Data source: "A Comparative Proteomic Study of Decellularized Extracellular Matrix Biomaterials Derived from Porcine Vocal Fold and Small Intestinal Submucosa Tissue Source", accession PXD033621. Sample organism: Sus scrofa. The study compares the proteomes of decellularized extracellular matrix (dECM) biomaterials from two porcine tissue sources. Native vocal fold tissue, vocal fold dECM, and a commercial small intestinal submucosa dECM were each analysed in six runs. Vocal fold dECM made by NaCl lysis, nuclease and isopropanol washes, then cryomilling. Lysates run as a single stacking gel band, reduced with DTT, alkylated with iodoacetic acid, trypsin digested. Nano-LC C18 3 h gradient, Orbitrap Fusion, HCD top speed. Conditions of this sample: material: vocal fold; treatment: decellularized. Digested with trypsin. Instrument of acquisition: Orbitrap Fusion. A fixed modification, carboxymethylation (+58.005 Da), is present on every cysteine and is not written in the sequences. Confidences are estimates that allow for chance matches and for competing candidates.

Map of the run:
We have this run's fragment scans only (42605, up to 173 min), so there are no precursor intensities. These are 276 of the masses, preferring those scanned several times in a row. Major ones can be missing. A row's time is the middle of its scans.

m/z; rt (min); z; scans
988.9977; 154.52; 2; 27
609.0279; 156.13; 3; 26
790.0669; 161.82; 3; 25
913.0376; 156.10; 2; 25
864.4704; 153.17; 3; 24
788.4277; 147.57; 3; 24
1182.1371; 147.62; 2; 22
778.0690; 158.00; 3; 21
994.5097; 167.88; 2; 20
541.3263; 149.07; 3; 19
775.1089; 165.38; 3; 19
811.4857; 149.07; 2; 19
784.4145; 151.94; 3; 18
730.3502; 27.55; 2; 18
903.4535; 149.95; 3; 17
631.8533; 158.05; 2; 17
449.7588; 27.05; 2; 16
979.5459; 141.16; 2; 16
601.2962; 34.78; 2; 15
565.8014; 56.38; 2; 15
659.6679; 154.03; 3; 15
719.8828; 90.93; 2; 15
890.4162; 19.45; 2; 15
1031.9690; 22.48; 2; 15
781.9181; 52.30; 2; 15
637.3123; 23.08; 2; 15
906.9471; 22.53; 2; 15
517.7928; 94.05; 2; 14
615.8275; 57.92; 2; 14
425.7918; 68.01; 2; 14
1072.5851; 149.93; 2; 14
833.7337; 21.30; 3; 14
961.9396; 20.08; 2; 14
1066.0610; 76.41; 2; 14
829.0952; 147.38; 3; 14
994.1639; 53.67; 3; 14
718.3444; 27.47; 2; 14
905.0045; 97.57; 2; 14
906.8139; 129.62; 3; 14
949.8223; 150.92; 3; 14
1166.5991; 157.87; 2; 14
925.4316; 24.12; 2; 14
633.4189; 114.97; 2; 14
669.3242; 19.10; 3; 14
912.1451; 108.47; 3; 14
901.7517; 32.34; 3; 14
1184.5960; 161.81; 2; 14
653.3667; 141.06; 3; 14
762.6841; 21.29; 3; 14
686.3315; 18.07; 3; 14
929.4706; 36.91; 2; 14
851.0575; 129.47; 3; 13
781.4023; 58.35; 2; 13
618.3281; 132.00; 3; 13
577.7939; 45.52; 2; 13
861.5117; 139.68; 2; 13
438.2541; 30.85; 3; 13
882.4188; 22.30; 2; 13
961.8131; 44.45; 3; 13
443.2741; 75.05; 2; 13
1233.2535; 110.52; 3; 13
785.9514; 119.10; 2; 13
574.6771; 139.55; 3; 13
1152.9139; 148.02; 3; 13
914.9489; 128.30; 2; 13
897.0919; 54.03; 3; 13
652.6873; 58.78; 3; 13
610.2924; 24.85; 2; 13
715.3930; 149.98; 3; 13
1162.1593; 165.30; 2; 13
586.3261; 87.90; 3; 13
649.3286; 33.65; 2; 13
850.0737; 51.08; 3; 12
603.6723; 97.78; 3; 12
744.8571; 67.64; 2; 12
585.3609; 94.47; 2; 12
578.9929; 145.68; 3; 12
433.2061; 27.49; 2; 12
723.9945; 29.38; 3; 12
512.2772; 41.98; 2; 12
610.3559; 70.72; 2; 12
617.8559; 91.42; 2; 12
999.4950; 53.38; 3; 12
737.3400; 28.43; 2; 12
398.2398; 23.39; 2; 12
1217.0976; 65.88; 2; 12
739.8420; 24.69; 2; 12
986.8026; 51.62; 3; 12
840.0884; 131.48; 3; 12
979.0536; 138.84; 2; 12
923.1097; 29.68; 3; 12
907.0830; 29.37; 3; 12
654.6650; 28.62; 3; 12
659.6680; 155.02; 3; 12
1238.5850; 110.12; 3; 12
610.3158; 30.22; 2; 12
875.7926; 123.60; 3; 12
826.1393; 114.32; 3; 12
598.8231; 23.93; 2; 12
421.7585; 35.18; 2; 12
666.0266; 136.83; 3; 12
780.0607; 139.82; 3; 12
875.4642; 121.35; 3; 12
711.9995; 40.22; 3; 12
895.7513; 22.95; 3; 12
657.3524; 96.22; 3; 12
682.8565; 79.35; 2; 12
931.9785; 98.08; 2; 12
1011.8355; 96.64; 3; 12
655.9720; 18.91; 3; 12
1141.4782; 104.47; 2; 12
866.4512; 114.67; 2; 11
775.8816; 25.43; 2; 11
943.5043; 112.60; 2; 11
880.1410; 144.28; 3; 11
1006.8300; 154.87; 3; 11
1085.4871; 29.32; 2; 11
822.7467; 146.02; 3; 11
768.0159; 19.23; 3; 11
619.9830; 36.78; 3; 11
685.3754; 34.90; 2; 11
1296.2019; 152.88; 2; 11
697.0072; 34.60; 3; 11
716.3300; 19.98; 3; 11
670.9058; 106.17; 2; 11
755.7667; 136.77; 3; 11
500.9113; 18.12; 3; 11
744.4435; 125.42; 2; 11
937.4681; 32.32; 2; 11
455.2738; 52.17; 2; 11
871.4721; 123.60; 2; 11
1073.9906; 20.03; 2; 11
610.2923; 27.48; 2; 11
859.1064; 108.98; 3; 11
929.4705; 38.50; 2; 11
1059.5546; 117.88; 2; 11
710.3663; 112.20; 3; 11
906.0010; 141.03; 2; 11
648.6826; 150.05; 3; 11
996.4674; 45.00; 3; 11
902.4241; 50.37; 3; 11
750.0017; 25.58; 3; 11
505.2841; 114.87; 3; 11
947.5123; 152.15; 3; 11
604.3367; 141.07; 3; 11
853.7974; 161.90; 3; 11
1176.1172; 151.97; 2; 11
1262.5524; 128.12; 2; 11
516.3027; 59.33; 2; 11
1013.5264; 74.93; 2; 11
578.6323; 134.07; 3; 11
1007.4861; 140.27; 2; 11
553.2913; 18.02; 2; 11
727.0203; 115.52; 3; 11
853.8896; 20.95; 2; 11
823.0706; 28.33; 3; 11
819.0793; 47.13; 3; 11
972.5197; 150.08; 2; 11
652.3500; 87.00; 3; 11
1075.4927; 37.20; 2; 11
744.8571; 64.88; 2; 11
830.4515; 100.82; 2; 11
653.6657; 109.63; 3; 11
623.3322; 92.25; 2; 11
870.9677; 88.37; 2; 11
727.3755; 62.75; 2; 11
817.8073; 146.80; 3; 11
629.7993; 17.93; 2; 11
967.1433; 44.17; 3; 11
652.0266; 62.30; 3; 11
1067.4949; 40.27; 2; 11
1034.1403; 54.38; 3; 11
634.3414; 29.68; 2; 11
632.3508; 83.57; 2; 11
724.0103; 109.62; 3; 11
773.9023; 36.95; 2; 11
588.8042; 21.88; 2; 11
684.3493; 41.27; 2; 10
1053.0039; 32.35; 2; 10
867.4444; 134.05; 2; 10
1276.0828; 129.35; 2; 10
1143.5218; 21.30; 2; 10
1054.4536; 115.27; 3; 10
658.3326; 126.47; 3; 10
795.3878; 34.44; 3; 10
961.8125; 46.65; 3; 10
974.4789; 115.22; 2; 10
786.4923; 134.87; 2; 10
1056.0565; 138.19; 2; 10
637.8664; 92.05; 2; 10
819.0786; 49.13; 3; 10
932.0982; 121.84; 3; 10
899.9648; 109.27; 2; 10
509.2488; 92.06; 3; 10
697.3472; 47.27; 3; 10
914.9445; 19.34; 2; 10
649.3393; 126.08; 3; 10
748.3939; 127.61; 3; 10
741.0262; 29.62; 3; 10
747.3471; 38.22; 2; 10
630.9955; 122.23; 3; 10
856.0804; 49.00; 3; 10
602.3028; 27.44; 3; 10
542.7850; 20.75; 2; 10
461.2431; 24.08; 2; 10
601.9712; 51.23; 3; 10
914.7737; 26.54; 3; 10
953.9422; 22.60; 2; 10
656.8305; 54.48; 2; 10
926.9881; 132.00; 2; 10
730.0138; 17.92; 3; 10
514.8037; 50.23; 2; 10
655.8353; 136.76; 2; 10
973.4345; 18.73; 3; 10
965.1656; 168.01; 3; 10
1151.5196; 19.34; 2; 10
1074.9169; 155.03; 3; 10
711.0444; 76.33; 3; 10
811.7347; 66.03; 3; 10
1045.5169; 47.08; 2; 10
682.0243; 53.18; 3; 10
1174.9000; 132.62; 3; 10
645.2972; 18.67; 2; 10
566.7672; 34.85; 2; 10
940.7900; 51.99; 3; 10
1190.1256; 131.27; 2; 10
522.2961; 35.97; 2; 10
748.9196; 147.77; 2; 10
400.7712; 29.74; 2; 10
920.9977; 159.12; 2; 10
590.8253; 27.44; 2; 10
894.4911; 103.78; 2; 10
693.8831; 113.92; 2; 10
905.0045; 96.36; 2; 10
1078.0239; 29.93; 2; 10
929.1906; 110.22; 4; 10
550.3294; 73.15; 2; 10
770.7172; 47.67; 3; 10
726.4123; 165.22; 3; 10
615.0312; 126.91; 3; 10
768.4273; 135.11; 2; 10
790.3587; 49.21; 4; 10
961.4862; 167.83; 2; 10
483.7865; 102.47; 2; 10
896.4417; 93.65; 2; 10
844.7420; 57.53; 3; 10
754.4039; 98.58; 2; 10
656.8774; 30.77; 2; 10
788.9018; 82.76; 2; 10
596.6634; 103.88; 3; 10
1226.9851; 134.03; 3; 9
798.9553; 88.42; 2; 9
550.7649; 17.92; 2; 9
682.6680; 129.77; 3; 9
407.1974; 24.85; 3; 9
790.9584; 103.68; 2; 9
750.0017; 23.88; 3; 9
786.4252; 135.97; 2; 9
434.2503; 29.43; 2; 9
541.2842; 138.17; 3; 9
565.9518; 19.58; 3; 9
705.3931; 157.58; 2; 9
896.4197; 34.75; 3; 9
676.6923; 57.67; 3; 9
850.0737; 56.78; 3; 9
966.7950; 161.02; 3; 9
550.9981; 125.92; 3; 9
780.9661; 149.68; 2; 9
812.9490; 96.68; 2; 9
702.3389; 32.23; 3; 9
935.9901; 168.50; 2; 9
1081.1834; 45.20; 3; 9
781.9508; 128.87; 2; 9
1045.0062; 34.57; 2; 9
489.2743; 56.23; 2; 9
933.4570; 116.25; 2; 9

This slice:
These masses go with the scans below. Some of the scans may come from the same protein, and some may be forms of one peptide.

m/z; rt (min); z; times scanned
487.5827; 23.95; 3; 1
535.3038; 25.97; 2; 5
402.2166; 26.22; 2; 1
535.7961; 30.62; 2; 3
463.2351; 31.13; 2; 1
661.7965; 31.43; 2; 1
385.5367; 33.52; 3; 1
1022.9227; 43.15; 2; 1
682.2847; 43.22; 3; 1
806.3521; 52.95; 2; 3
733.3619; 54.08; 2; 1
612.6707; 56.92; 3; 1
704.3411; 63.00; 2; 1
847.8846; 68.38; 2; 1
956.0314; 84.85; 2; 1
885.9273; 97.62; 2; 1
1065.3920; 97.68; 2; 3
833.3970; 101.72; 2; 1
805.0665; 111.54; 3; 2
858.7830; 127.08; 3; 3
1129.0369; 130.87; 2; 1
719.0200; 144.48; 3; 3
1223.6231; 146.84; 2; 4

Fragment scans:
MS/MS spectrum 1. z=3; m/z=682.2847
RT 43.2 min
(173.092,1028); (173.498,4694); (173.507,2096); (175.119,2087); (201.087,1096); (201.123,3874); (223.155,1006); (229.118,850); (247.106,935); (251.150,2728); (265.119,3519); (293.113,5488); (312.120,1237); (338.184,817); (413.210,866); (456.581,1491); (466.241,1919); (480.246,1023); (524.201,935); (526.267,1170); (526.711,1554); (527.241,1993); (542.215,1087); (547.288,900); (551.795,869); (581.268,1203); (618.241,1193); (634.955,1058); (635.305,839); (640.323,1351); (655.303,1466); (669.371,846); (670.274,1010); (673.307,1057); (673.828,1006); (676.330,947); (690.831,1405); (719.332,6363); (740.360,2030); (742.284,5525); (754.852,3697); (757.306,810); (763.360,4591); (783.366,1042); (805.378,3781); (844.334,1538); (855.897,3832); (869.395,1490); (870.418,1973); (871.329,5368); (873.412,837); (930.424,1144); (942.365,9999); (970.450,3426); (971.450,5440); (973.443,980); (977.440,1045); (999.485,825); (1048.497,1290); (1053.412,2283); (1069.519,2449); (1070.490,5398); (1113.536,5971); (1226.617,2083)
Peaks accounted for:
173.09  a2
175.12  y1
201.09  b2
312.12  b3-H2O
338.18  y2
466.24  y3
526.71  y8-H2O^2
542.22  b5-H2O
581.27  y4
670.27  b6-H2O
742.28  y5
757.31  b7-H2O
844.33  b8-H2O
871.33  y6
942.37  y7
Candidate: EAEETQSSLQAECDQYR
ID confidence: 99%
Competing matches: none
Source protein: Ribosome-binding protein 1 (A0A8D0NW26)

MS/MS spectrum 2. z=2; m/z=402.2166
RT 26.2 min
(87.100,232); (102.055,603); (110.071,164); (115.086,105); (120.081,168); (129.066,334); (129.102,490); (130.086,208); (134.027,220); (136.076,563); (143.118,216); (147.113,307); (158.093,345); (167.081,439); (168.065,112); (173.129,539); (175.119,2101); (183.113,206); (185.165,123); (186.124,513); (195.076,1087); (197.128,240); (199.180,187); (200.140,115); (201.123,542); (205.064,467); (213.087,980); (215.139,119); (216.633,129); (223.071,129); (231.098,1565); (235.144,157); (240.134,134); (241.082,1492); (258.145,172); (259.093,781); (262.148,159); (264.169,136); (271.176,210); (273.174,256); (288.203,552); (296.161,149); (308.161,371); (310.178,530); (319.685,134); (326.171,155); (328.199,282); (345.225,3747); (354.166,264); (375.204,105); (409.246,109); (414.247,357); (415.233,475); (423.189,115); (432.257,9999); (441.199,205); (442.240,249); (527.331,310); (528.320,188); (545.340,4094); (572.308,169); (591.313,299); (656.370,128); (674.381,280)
Peaks accounted for:
102.06  a1
158.09  y1-NH3
173.13  internal LS-CO
175.12  y1
183.11  internal LS-H2O
201.12  internal LS
216.63  y4^2
231.10  a2
240.13  internal LSG-H2O
241.08  b2-H2O
258.15  internal LSG
259.09  b2
264.17  y5-H2O^2
271.18  y2-NH3
273.17  y5^2
288.20  y2
328.20  y3-NH3
345.23  y3
354.17  b3-H2O
414.25  y4-H2O
415.23  y4-NH3
432.26  y4
441.20  b4-H2O
527.33  y5-H2O
528.32  y5-NH3
545.34  y5
656.37  y6-H2O
674.38  y6
Candidate: EELSGLR
ID confidence: 99%
Competing matches: none
Source protein: Ribosome-binding protein 1 (A0A8D0NW26)

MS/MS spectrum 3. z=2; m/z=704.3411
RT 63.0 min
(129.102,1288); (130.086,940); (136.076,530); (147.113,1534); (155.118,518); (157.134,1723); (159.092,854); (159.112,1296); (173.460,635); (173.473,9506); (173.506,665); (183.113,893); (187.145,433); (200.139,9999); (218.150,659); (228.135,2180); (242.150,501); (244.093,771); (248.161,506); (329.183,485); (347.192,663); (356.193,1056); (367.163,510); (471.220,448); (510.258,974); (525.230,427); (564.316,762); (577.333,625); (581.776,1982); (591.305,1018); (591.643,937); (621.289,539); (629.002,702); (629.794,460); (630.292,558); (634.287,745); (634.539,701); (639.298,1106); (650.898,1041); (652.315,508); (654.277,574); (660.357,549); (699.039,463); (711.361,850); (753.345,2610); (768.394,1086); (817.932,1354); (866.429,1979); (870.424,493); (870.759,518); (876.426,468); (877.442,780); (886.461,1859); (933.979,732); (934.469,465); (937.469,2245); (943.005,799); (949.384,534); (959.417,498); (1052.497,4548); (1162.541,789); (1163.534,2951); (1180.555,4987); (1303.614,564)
Peaks accounted for:
129.10  y1-H2O
130.09  y1-NH3
136.08  Y immonium
147.11  y1
200.14  a2
218.15  y2
228.14  b2
242.15  internal IQ
244.09  internal QD
329.18  y3-H2O
347.19  y3
356.19  b3
471.22  b4
510.26  y4
525.23  b5-NH3
581.78  y10-H2O^2
621.29  y5-H2O
639.30  y5
753.35  y6
866.43  y7
937.47  y8
1052.50  y9
1162.54  y10-H2O
1163.53  y10-NH3
1180.56  y10
Candidate: NIQDALNEYEAK
ID confidence: 99%
Competing matches: none
Source protein: Laminin subunit alpha-3 (LAMA3, F1SBB3)

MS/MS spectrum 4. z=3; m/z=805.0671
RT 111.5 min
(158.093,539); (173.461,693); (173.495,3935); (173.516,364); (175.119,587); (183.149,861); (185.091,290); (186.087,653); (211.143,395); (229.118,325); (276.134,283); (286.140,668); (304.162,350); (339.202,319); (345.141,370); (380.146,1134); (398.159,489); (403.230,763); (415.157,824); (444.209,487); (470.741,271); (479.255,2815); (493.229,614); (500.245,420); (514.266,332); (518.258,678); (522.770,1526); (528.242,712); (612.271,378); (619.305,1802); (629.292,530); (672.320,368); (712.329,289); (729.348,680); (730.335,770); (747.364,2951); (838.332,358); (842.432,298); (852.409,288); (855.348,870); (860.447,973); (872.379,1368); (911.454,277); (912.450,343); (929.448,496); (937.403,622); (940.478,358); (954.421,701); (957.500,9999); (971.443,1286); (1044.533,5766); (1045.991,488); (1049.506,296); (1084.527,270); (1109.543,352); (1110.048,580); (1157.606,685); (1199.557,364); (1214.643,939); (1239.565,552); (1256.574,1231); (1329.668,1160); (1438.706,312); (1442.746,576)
Peaks accounted for:
158.09  a2
175.12  y1
183.15  internal PI-CO
185.09  internal SP
186.09  b2
211.14  internal PI
229.12  internal DI
286.14  internal LDG
304.16  y2
339.20  internal PIQ
345.14  internal TNE
403.23  y3
415.16  b4
444.21  internal NDIT
470.74  y8-NH3^2
479.26  y8^2
500.25  y4-H2O
518.26  y4
522.77  y9^2
528.24  b5
619.31  y5
629.29  b6
729.35  y6-H2O
730.34  y6-NH3
747.36  y6
842.43  y7-H2O
855.35  b8-NH3
860.45  y7
872.38  b8
940.48  y8-NH3
954.42  b9-NH3
957.50  y8
971.44  b9
1044.53  y9
1084.53  b10
1157.61  y10
1199.56  b11
1214.64  y11
1256.57  b12
1329.67  y12
1442.75  y13
Candidate: NANDITNEVLDGLSPIQTDVER
ID confidence: 99%
Competing matches: none
Source protein: Laminin subunit alpha-3 (LAMA3, F1SBB3)

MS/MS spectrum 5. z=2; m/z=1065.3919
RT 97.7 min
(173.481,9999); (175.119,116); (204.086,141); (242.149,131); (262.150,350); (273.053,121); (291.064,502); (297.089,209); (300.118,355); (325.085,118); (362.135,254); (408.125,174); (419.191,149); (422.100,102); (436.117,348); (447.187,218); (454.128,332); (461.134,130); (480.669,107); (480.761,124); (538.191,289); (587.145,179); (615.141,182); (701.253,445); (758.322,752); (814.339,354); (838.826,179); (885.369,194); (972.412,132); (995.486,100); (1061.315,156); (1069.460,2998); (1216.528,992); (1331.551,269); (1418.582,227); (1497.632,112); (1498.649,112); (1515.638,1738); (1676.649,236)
Peaks accounted for:
175.12  y1
262.15  y2
273.05  b2-H2O
291.06  b2
297.09  internal CY-CO
300.12  internal PSD
325.09  internal CY
436.12  b3-H2O
447.19  internal PSDF
454.13  b3
461.13  internal CPSD
538.19  y4
587.15  a4
615.14  b4
701.25  y5
758.32  y13^2
814.34  y6
838.83  y14^2
885.37  y7
972.41  y8
1061.32  b8
1069.46  y9
1216.53  y10
1331.55  y11
1418.58  y12
1497.63  y13-H2O
1515.64  y13
1676.65  y14
Candidate: ECYCPSDFPSALYCDSR
ID confidence: 99%
Competing matches: none
Source protein: Proline and arginine rich end leucine rich repeat protein (PRELP, A0A8D0N186)

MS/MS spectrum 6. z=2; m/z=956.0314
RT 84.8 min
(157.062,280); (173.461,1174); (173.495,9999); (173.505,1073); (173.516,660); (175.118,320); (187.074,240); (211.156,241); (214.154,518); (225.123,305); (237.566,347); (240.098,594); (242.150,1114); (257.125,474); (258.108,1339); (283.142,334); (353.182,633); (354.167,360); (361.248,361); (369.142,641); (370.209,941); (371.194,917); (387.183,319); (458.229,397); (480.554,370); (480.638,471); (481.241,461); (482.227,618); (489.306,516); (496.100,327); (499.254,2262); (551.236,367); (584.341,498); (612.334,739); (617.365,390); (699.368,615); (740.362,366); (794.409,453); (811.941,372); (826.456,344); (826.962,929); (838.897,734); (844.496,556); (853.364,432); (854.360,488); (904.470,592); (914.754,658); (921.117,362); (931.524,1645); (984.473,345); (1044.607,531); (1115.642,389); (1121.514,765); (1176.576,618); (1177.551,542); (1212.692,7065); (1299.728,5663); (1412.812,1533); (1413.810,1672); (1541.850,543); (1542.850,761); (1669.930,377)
Peaks accounted for:
214.15  a2
225.12  b2-NH3
240.10  internal QE-H2O
242.15  b2
257.13  internal QQ
258.11  internal QE
353.18  b3-NH3
361.25  y3
370.21  b3
371.19  internal QEI
481.24  b4-H2O
482.23  b4-NH3
489.31  y4
499.25  b4
584.34  a5
612.33  b5
617.37  y5
699.37  b6
826.46  y15-H2O^2
826.96  y15-NH3^2
844.50  y7
931.52  y8
1044.61  y9
1115.64  y10
1212.69  y11
1299.73  y12
1412.81  y13
1413.81  y13 13C
1541.85  y14
1542.85  y14 13C
1669.93  y15
Candidate: LQQEISPALSNLQQTLK
ID confidence: 99%
Competing matches: none
Source protein: Laminin subunit alpha-3 (LAMA3, F1SBB3)

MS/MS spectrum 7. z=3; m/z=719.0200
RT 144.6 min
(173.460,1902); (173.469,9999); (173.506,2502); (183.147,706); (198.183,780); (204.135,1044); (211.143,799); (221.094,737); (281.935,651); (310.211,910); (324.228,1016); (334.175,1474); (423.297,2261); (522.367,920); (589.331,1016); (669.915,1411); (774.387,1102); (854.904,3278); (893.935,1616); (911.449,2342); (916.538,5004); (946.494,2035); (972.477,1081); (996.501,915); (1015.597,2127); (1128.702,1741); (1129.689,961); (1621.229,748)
Peaks accounted for:
204.14  y2
221.09  b2
334.18  b3
774.39  y13^2
854.90  y14^2
911.45  y15^2
946.49  y8
996.50  y17^2
Candidate: YGIICMEDLIHEIYTVGK
ID confidence: 90%
Competing matches: none
Source protein: Large ribosomal subunit protein uL30 (RPL7, A0A8W4FHN2)

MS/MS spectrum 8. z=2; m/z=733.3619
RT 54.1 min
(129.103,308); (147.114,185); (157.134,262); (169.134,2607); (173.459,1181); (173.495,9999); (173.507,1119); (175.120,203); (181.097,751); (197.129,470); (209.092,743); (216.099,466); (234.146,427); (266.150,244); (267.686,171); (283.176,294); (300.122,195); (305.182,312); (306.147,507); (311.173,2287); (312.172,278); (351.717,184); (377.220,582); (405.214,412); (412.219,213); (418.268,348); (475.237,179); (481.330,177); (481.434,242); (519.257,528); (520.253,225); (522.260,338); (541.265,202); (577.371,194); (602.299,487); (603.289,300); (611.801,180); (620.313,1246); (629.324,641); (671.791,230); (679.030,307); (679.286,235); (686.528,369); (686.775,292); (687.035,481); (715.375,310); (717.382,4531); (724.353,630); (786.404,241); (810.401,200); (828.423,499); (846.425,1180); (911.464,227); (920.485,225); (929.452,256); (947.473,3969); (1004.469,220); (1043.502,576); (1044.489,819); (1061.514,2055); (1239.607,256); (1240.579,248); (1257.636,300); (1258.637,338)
Peaks accounted for:
129.10  y1-H2O
147.11  y1
169.13  internal PV-CO
181.10  a2
197.13  internal PV
209.09  b2
216.10  internal NT
234.15  y2
300.12  internal PSD
305.18  y3
306.15  b3
311.17  internal PVN
377.22  a4
405.21  b4
412.22  internal PVNT
418.27  y4
519.26  b5
522.26  y10-H2O^2
541.27  internal PVNTE
602.30  b6-H2O
620.31  b6
629.32  y12^2
717.38  y7
846.43  y8
947.47  y9
1043.50  y10-H2O
1044.49  y10-NH3
1061.51  y10
1257.64  y12
1258.64  y12 13C
Candidate: (-17.03)-QPPVNTEPSDLASK
ID confidence: 99%
Competing matches: none
Source protein: Ribosome-binding protein 1 (A0A8D0NW26)

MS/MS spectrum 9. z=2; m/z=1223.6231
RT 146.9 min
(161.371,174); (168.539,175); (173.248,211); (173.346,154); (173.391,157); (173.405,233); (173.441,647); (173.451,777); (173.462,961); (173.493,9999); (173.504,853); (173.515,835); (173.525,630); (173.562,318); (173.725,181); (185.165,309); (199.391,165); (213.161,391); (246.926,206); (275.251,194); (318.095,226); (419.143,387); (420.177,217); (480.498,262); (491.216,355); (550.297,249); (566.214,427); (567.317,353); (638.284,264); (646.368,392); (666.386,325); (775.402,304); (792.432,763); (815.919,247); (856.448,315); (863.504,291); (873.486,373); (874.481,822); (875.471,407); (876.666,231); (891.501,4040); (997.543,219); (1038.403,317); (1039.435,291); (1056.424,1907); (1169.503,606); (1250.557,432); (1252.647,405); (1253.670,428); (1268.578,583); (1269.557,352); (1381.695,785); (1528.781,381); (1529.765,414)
Peaks accounted for:
318.10  internal SDD
419.14  internal TSDD
491.22  internal PTYE
550.30  b6
567.32  internal PLNLE
638.28  internal PTYEF
646.37  b7-NH3
666.39  internal PLNLEV
775.40  b8-NH3
792.43  b8
863.50  a9
873.49  b9-H2O
874.48  b9-NH3
891.50  b9
1252.65  b12
1381.70  b13
1528.78  b14
Candidate: GPAPLNLEVPTYEFTSDDLVIVG
ID confidence: 90%
Competing matches: none
Source protein: Ubiquinol-cytochrome c reductase, Rieske iron-sulfur polypeptide 1 (UQCRFS1, F1RNZ1)

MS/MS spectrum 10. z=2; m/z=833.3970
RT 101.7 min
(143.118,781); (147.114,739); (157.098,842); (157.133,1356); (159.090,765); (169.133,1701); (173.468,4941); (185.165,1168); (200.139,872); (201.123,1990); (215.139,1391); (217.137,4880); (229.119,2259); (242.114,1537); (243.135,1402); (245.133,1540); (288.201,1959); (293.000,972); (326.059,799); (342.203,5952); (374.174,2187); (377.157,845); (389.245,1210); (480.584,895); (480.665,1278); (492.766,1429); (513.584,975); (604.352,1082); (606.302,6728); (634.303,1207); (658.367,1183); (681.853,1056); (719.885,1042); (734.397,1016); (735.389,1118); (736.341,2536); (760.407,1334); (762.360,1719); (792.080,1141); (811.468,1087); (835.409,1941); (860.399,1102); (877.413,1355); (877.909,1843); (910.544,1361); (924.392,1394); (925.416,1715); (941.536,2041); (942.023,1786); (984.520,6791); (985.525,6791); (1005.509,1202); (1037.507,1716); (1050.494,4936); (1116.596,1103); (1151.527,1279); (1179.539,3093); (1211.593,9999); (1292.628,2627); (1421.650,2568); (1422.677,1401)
Peaks accounted for:
147.11  y1
159.09  W immonium
217.14  a2
245.13  b2
374.17  b3
389.25  y3
736.34  y5
835.41  y6
1050.49  y8
1179.54  y9
1292.63  y10
1421.65  y11
Candidate: LMELESQVWCLEK
ID confidence: 99%
Competing matches: none
Source protein: Ribosome-binding protein 1 (A0A8D0NW26)

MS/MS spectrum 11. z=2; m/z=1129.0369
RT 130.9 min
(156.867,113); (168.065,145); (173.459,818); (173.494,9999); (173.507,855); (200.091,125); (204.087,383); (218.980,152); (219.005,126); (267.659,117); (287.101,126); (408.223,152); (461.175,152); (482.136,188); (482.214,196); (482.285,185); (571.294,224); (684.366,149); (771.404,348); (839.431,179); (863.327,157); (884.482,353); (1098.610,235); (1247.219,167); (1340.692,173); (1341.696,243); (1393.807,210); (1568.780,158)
Peaks accounted for:
408.22  y3
461.18  b4
571.29  y4
684.37  y5
771.40  y6
884.48  y7
1340.69  y11
1341.70  y11 13C
1568.78  y13
Candidate: GCIELDDLNENVLSLYNFK
ID confidence: 90%
Competing matches: none
Source protein: Laminin subunit alpha-3 (LAMA3, F1SBB3)

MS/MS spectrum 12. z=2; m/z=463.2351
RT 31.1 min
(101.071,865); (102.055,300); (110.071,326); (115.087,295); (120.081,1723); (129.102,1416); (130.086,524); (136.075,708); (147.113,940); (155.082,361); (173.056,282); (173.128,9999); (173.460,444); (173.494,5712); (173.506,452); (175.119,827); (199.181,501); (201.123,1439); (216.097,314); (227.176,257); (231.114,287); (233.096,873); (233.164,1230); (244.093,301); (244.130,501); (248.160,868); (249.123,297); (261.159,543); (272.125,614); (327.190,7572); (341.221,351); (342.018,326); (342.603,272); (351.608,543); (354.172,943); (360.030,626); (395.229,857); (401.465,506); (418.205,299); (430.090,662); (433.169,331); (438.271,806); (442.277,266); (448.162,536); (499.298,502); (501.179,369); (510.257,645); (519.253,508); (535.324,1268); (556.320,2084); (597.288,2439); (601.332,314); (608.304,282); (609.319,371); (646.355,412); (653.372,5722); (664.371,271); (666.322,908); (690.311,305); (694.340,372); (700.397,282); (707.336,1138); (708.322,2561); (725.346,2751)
Peaks accounted for:
101.07  Q immonium
120.08  F immonium
129.10  y1-H2O
130.09  y1-NH3
147.11  y1
173.13  a2
201.12  b2
248.16  y2
354.17  y6-H2O^2
395.23  y3
510.26  y4
597.29  y5
707.34  y6-H2O
708.32  y6-NH3
725.35  y6
Candidate: SLQSDFTK
ID confidence: 99%
Competing matches: none
Source protein: Laminin subunit alpha-3 (LAMA3, F1SBB3)
Looks chimeric with: DGVPGGPGLR [z=2] - b2 173.06, y1 175.12, b3 272.13, y4 442.28, y5 499.30, y6 556.32, y7 653.37

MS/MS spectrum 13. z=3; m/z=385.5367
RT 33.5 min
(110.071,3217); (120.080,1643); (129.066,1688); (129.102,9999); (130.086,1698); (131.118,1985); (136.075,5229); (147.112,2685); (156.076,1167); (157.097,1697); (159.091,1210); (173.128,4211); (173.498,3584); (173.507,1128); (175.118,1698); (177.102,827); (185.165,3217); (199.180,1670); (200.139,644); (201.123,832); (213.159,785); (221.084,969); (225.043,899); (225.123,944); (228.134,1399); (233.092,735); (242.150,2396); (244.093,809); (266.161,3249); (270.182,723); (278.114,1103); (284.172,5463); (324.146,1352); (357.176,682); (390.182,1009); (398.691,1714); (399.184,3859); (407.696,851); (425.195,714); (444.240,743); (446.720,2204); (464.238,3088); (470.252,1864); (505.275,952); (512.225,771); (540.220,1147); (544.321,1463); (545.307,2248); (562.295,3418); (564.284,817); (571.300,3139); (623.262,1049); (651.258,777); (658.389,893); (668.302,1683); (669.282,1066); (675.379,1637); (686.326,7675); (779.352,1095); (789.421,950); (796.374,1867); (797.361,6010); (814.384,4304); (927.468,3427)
Peaks accounted for:
110.07  H immonium
129.07  b2
129.10  y1-H2O
130.09  y1-NH3
147.11  y1
157.10  internal GV
159.09  W immonium
185.17  internal VL-CO
200.14  a3
213.16  internal VL
228.13  b3
242.15  internal LQ
244.09  internal QD
266.16  y2-H2O
270.18  internal GVL
284.17  y2
324.15  internal WH
357.18  internal LQD
398.69  y6-H2O^2
399.18  y6-NH3^2
407.70  y6^2
425.20  internal TWH
464.24  y7^2
470.25  y3
540.22  internal DTWH
571.30  y4
686.33  y5
796.37  y6-H2O
797.36  y6-NH3
814.38  y6
927.47  y7
Candidate: AGVLQDTWHK
ID confidence: 99%
Competing matches: none
Source protein: Ribosome-binding protein 1 (A0A8D0NW26)

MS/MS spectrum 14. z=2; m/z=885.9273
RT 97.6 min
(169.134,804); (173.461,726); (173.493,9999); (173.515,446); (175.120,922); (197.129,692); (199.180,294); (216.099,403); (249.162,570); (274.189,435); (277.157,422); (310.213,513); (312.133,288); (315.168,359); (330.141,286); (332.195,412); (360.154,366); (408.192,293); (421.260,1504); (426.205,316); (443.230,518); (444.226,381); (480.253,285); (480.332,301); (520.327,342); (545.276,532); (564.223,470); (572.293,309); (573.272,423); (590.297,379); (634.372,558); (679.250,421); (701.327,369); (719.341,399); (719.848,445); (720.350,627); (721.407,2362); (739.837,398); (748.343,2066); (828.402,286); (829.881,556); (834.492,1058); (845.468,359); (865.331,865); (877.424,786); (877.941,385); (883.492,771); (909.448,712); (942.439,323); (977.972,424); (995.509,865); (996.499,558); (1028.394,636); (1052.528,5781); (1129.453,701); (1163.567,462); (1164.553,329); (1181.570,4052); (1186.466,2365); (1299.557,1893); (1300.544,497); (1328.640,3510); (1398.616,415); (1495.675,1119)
Peaks accounted for:
175.12  y1
216.10  internal SQ
274.19  y2
315.17  b4
330.14  internal GGSQ
421.26  y3
426.21  b5-NH3
443.23  b5
520.33  y4
572.29  b6-H2O
573.27  b6-NH3
590.30  b6
634.37  y5
701.33  b7-H2O
719.34  b7
719.85  y12-H2O^2
720.35  y12-H2O^2 13C
721.41  y6
834.49  y7
877.42  parent-NH3^2
995.51  y8
1052.53  y9
1163.57  y10-H2O
1164.55  y10-NH3
1181.57  y10
1328.64  y11
Candidate: LGGSQFEGCISNVFVR
ID confidence: 99%
Competing matches: none
Source protein: Laminin subunit alpha-3 (LAMA3, F1SBB3)
Looks chimeric with: IYPVLGTYWDNCNR [z=2] - b2 277.16, y4 564.22, y5 679.25, y6 865.33, y7 1028.39, y9 1186.47, y10 1299.56, y11 1398.62, y12 1495.68

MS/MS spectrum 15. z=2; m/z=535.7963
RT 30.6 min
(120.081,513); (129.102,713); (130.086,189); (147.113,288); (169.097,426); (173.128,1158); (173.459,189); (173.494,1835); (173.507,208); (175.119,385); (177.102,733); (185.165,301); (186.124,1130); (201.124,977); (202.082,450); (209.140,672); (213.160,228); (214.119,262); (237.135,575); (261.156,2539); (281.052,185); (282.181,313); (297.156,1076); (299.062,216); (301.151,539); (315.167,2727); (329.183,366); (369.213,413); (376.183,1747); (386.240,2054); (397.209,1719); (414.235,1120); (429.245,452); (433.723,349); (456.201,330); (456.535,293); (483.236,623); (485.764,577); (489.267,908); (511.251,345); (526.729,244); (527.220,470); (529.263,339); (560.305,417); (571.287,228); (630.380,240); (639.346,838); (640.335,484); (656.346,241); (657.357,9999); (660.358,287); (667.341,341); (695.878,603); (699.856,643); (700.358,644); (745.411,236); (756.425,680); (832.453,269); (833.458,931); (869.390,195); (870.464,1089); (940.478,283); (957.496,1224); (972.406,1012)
Peaks accounted for:
129.10  y1-H2O
130.09  y1-NH3
147.11  y1
169.10  internal PA
173.13  a2
186.12  internal NV-CO
201.12  b2
202.08  internal SN
214.12  internal NV
261.16  y2
282.18  internal PAI
297.16  b3-H2O
301.15  internal SNV
315.17  b3
329.18  y6^2
376.18  y3
386.24  a4
397.21  b4-NH3
414.24  b4
489.27  y4
511.25  internal PAIN(+0.98)N
560.31  y5
640.34  y6-NH3
657.36  y6
756.43  y7
870.46  y8
940.48  y9-NH3
957.50  y9
Candidate: ISNVPAIN(+0.98)NK
ID confidence: 95%
Competing matches: none
Source protein: Proline and arginine rich end leucine rich repeat protein (PRELP, A0A8D0N186)

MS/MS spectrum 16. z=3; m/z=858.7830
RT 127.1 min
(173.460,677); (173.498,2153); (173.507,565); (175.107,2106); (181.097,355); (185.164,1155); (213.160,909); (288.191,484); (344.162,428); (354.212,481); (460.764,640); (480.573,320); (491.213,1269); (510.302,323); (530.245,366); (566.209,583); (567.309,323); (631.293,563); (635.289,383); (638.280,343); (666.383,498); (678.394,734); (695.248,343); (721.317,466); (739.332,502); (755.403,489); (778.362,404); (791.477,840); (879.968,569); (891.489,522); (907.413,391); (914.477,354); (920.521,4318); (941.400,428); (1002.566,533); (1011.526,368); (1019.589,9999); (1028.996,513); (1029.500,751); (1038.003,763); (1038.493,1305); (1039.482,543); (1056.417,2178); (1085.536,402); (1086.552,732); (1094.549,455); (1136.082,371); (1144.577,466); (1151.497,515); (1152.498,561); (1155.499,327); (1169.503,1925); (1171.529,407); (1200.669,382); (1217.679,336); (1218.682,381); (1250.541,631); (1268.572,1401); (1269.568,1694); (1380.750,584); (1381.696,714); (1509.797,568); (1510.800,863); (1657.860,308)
Relative to scan 9, the neutral mass is about 128.10 Da heavier. Moved by the same mass: scan 9's b6 to 678.39 (b7 here), b8 to 920.52 (b9 here), b9 to 1019.59 (b10 here), b12 to 1380.75 (b13 here), b13 to 1509.80 (b14 here).
Peaks accounted for:
175.11  y2
185.16  internal LV-CO
213.16  internal LV
288.19  y3
354.21  b4
460.76  b9^2
491.21  internal PTYE
510.30  b10^2
638.28  internal PTYEF
666.38  internal PLNLEV
678.39  b7
739.33  internal PTYEFT
755.40  b14^2
791.48  b8
920.52  b9
1002.57  b10-NH3
1019.59  b10
1029.00  b19-H2O^2
1029.50  b19-H2O^2 13C
1038.00  b19^2
1085.54  b20-H2O^2
1094.55  b20^2
1200.67  b12-NH3
1217.68  b12
1218.68  b12 13C
1380.75  b13
1509.80  b14
1510.80  b14 13C
Candidate: KGPAPLNLEVPTYEFTSDDLVIVG
ID confidence: 99%
Competing matches: none
Source protein: Ubiquinol-cytochrome c reductase, Rieske iron-sulfur polypeptide 1 (UQCRFS1, F1RNZ1)

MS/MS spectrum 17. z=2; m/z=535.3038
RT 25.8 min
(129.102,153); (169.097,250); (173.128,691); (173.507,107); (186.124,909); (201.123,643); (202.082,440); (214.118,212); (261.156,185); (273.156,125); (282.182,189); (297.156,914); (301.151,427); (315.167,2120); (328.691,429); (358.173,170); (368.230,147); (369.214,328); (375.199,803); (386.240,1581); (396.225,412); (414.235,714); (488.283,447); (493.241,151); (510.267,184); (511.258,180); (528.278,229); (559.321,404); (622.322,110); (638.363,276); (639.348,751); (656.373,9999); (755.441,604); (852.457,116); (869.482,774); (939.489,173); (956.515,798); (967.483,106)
Relative to scan 15, the neutral mass is about 0.98 Da lighter. The peaks in common include scan 15's b2, b3, b4 and y2. Moved by the same mass, divided by the ion's charge: scan 15's y3 to 375.20, y4 to 488.28, y5 to 559.32, y6 to 656.37, y6^2 to 328.69.
Peaks accounted for:
129.10  y1-H2O
169.10  internal PA
173.13  a2
186.12  internal NV-CO
201.12  b2
202.08  internal SN
214.12  internal NV
261.16  y2
282.18  internal PAI
297.16  b3-H2O
301.15  internal SNV
315.17  b3
328.69  y6^2
358.17  y3-NH3
375.20  y3
386.24  a4
396.23  b4-H2O
414.24  b4
488.28  y4
510.27  internal PAINN
559.32  y5
639.35  y6-NH3
656.37  y6
755.44  y7
852.46  y8-NH3
869.48  y8
939.49  y9-NH3
956.52  y9
Candidate: ISNVPAINNK
ID confidence: 99%
Competing matches: none
Source protein: Proline and arginine rich end leucine rich repeat protein (PRELP, A0A8D0N186)

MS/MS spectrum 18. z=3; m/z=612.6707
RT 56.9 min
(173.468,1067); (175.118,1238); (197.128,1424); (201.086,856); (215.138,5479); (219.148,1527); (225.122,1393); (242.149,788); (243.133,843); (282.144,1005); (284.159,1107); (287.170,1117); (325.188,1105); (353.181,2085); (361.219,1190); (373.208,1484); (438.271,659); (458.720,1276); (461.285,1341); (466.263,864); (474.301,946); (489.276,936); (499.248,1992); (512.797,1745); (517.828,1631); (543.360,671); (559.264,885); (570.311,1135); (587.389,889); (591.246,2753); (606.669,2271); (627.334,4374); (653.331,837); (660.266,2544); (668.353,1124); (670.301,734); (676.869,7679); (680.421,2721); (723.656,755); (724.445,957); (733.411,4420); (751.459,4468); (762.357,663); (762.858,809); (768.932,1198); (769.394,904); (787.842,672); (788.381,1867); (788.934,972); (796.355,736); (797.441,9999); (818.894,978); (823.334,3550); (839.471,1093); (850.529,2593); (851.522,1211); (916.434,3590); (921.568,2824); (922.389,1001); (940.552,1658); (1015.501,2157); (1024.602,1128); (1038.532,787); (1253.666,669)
Peaks accounted for:
175.12  y1
215.14  a2
225.12  b2-H2O
242.15  internal IGA
243.13  b2
282.14  b3-H2O
353.18  b4-H2O
361.22  y3
466.26  b5-H2O
474.30  y4
512.80  y9^2
570.31  y10^2
587.39  y5
606.67  parent-H2O^3
627.33  y11^2
668.35  y12-NH3^2
676.87  y12^2
724.45  y6
733.41  y13^2
768.93  y14^2
788.93  y15-NH3^2
797.44  y15^2
839.47  y7
1024.60  y9
1253.67  y11
Candidate: EIGAIVNDGKDHLISVR
ID confidence: 99%
Competing matches: none
Source protein: Laminin subunit alpha-3 (LAMA3, F1SBB3)

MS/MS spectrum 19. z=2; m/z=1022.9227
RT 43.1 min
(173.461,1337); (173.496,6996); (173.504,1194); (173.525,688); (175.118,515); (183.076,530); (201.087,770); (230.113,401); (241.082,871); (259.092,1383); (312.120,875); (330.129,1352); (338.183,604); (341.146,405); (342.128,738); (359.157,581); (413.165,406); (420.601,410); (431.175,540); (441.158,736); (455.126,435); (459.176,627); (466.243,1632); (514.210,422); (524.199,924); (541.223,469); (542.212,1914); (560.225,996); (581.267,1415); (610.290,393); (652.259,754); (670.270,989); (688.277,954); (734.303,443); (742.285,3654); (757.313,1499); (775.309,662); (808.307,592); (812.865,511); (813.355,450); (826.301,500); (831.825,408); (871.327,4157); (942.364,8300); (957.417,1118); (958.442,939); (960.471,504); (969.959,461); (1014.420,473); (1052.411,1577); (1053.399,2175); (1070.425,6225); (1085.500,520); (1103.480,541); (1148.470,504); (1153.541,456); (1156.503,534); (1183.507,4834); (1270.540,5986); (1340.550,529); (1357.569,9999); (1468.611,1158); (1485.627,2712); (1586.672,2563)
Same neutral mass as scan 1, in a different charge state and at about the same time. The peaks in common include scan 1's b2, y1, y2, y3, y4, y5, y6 and y7.
Peaks accounted for:
175.12  y1
183.08  b2-H2O
201.09  b2
230.11  internal TQ
241.08  internal EE-H2O
259.09  internal EE
312.12  b3-H2O
330.13  b3
338.18  y2
341.15  internal ETQ-H2O
359.16  internal ETQ
431.18  a4
441.16  b4-H2O
459.18  b4
466.24  y3
542.21  b5-H2O
560.23  b5
581.27  y4
670.27  b6-H2O
688.28  b6
734.30  y12-H2O^2
742.29  y5
775.31  b7
871.33  y6
942.36  y7
957.42  b9-H2O
1014.42  parent-NH3^2
1052.41  y8-H2O
1053.40  y8-NH3
1070.43  y8
1103.48  b10
1156.50  b11-H2O
1183.51  y9
1270.54  y10
1340.55  y11-NH3
1357.57  y11
1468.61  y12-NH3
1485.63  y12
1586.67  y13
Candidate: EAEETQSSLQAECDQYR
ID confidence: 99%
Competing matches: none
Source protein: Ribosome-binding protein 1 (A0A8D0NW26)

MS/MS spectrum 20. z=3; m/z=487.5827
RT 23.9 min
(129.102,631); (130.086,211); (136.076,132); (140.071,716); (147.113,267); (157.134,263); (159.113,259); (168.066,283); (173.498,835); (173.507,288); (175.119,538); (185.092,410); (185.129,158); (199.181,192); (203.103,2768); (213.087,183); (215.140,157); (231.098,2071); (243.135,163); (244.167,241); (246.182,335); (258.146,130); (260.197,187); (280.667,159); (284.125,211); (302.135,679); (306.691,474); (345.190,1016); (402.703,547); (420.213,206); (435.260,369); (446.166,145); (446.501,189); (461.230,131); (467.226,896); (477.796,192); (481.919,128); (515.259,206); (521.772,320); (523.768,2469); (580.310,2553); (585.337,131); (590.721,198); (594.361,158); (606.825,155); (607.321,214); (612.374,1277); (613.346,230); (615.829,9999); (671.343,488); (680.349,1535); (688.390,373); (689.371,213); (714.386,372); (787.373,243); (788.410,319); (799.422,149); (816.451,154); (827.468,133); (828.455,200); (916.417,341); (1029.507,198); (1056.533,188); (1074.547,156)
Peaks accounted for:
157.13  internal AL-CO
175.12  y1
185.13  internal AL
203.10  a2
213.09  b2-H2O
215.14  internal LE-CO
231.10  b2
243.14  internal LE
280.67  y4^2
284.13  b3-H2O
302.14  b3
345.19  y5^2
402.70  y6^2
467.23  y7^2
515.26  internal EQTR
523.77  y8^2
580.31  y9^2
606.83  y10-H2O^2
615.83  y10^2
671.34  y11-H2O^2
680.35  y11^2
689.37  y5
787.37  y6-NH3
916.42  y7-NH3
1029.51  y8-NH3
Candidate: TEALLEDEQTRR
ID confidence: 99%
Competing matches: none
Source protein: Ribosome-binding protein 1 (A0A8D0NW26)

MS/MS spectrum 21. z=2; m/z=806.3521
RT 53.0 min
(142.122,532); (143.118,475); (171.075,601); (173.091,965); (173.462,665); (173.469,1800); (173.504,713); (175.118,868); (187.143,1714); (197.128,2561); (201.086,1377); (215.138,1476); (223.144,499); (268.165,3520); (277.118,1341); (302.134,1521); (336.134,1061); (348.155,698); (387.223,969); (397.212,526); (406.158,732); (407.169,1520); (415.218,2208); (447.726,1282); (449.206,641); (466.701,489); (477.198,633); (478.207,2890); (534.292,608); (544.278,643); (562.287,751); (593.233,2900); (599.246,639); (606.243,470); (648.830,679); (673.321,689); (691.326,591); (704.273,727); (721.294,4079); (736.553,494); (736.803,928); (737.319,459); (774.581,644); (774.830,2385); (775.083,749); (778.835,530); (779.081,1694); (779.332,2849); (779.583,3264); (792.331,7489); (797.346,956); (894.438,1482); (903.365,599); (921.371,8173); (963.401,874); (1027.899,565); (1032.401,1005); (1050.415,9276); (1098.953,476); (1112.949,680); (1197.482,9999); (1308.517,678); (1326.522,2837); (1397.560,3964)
Peaks accounted for:
173.09  internal TA
175.12  y1
187.14  a2
197.13  b2-H2O
201.09  internal AE
215.14  b2
268.17  b3-H2O
277.12  internal EF
302.13  internal TAE
336.13  y2
348.16  internal AEF
387.22  a4
397.21  b4-H2O
406.16  internal EFE
407.17  y3
415.22  b4
449.21  internal TAEF
477.20  internal AEFE
478.21  y4
534.29  a5
544.28  b5-H2O
562.29  b5
593.23  y5
599.25  y10^2
673.32  b6-H2O
691.33  b6
704.27  y6-NH3
721.29  y6
792.33  y7
797.35  parent-H2O^2
903.37  y8-H2O
921.37  y8
1032.40  y9-H2O
1050.42  y9
1197.48  y10
1308.52  y11-H2O
1326.52  y11
1397.56  y12
Candidate: LTAEFEEAQDAACR
ID confidence: 99%
Competing matches: none
Source protein: Ribosome-binding protein 1 (A0A8D0NW26)

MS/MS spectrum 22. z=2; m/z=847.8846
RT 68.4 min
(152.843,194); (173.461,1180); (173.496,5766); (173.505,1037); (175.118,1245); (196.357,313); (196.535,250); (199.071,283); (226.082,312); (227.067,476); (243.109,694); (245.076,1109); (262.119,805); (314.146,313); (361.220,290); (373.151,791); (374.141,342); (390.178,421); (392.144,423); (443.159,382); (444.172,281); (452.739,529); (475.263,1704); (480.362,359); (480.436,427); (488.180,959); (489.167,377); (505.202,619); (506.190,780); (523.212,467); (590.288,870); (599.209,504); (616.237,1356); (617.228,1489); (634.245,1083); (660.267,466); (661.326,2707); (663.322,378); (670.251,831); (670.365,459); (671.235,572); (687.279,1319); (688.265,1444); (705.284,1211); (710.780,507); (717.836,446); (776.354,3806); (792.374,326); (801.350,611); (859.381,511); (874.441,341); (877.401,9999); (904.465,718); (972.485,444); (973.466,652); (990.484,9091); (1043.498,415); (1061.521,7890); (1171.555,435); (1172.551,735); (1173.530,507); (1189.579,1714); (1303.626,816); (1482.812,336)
Peaks accounted for:
175.12  y1
227.07  b2-H2O
243.11  internal NQ
245.08  b2
262.12  internal FN
314.15  internal NQA
361.22  y3
390.18  internal FNQ
392.14  b3
475.26  y4
488.18  b4-H2O
505.20  internal DFNQ
506.19  b4
590.29  y5
616.24  b5-H2O
634.25  b5
661.33  y6
687.28  b6-H2O
705.28  b6
776.35  y7
877.40  y8
973.47  y9-NH3
990.48  y9
1061.52  y10
1172.55  y11-NH3
1189.58  y11
1303.63  y12
Candidate: EDFNQALTDADNSVR
ID confidence: 99%
Competing matches: none
Source protein: Laminin subunit alpha-3 (LAMA3, F1SBB3)

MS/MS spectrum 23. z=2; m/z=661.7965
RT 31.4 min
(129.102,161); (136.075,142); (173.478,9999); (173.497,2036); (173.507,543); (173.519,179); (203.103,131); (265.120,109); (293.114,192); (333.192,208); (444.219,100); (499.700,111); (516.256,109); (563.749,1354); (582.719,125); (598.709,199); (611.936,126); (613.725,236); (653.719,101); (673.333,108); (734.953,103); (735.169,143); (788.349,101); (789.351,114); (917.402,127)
Peaks accounted for:
136.08  Y immonium
265.12  a2
293.11  b2
444.22  y4
673.33  y7
788.35  y8
917.40  y9
Candidate: YEIEDGTAPDGR
ID confidence: 90%
Competing matches: none
Source protein: Laminin subunit alpha-3 (LAMA3, F1SBB3)

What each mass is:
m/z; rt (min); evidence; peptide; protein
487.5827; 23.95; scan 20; TEALLEDEQTRR; Ribosome-binding protein 1 (A0A8D0NW26)
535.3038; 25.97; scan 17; ISNVPAINNK; PRELP
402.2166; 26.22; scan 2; EELSGLR; Ribosome-binding protein 1 (A0A8D0NW26)
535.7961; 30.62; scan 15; ISNVPAIN(+0.98)NK; PRELP
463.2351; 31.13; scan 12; SLQSDFTK; LAMA3
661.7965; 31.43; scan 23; YEIEDGTAPDGR; LAMA3
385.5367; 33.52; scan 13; AGVLQDTWHK; Ribosome-binding protein 1 (A0A8D0NW26)
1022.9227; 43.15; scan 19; EAEETQSSLQAECDQYR; Ribosome-binding protein 1 (A0A8D0NW26)
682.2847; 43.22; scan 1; EAEETQSSLQAECDQYR; Ribosome-binding protein 1 (A0A8D0NW26)
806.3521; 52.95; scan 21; LTAEFEEAQDAACR; Ribosome-binding protein 1 (A0A8D0NW26)
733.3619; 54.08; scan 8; (-17.03)-QPPVNTEPSDLASK; Ribosome-binding protein 1 (A0A8D0NW26)
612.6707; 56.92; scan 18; EIGAIVNDGKDHLISVR; LAMA3
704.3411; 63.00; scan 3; NIQDALNEYEAK; LAMA3
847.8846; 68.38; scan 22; EDFNQALTDADNSVR; LAMA3
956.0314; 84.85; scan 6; LQQEISPALSNLQQTLK; LAMA3
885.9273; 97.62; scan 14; LGGSQFEGCISNVFVR; LAMA3
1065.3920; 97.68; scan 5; ECYCPSDFPSALYCDSR; PRELP
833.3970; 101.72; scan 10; LMELESQVWCLEK; Ribosome-binding protein 1 (A0A8D0NW26)
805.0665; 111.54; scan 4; NANDITNEVLDGLSPIQTDVER; LAMA3
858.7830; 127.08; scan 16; KGPAPLNLEVPTYEFTSDDLVIVG; UQCRFS1
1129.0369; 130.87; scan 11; GCIELDDLNENVLSLYNFK; LAMA3
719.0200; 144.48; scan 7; YGIICMEDLIHEIYTVGK; RPL7
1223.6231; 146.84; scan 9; GPAPLNLEVPTYEFTSDDLVIVG; UQCRFS1

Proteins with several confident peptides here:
- Scans 1, 2, 8, 10, 13, 19, 20 and 21: 7 peptides of Ribosome-binding protein 1 (A0A8D0NW26). These scans cover residues 810-819, 1066-1072, 1118-1130, 1228-1241, 1244-1260, 1425-1436 and 1439-1452 of its 1566 residues.
- Scans 3, 4, 6, 11, 12, 14, 18, 22 and 23: 9 peptides of Laminin subunit alpha-3 (LAMA3, F1SBB3). These scans cover residues 739-750, 2034-2045, 2086-2093, 2248-2264, 2305-2326, 2337-2351, 2571-2589, 2680-2696 and 2897-2912 of its 3345 residues.
- Scans 5, 15 and 17: 2 peptides of Proline and arginine rich end leucine rich repeat protein (PRELP, A0A8D0N186). These scans cover residues 118-134 and 345-354 of its 424 residues.
- Scans 9 and 16: 2 peptides of Ubiquinol-cytochrome c reductase, Rieske iron-sulfur polypeptide 1 (UQCRFS1, F1RNZ1). These scans cover residues 276-299 of its 299 residues.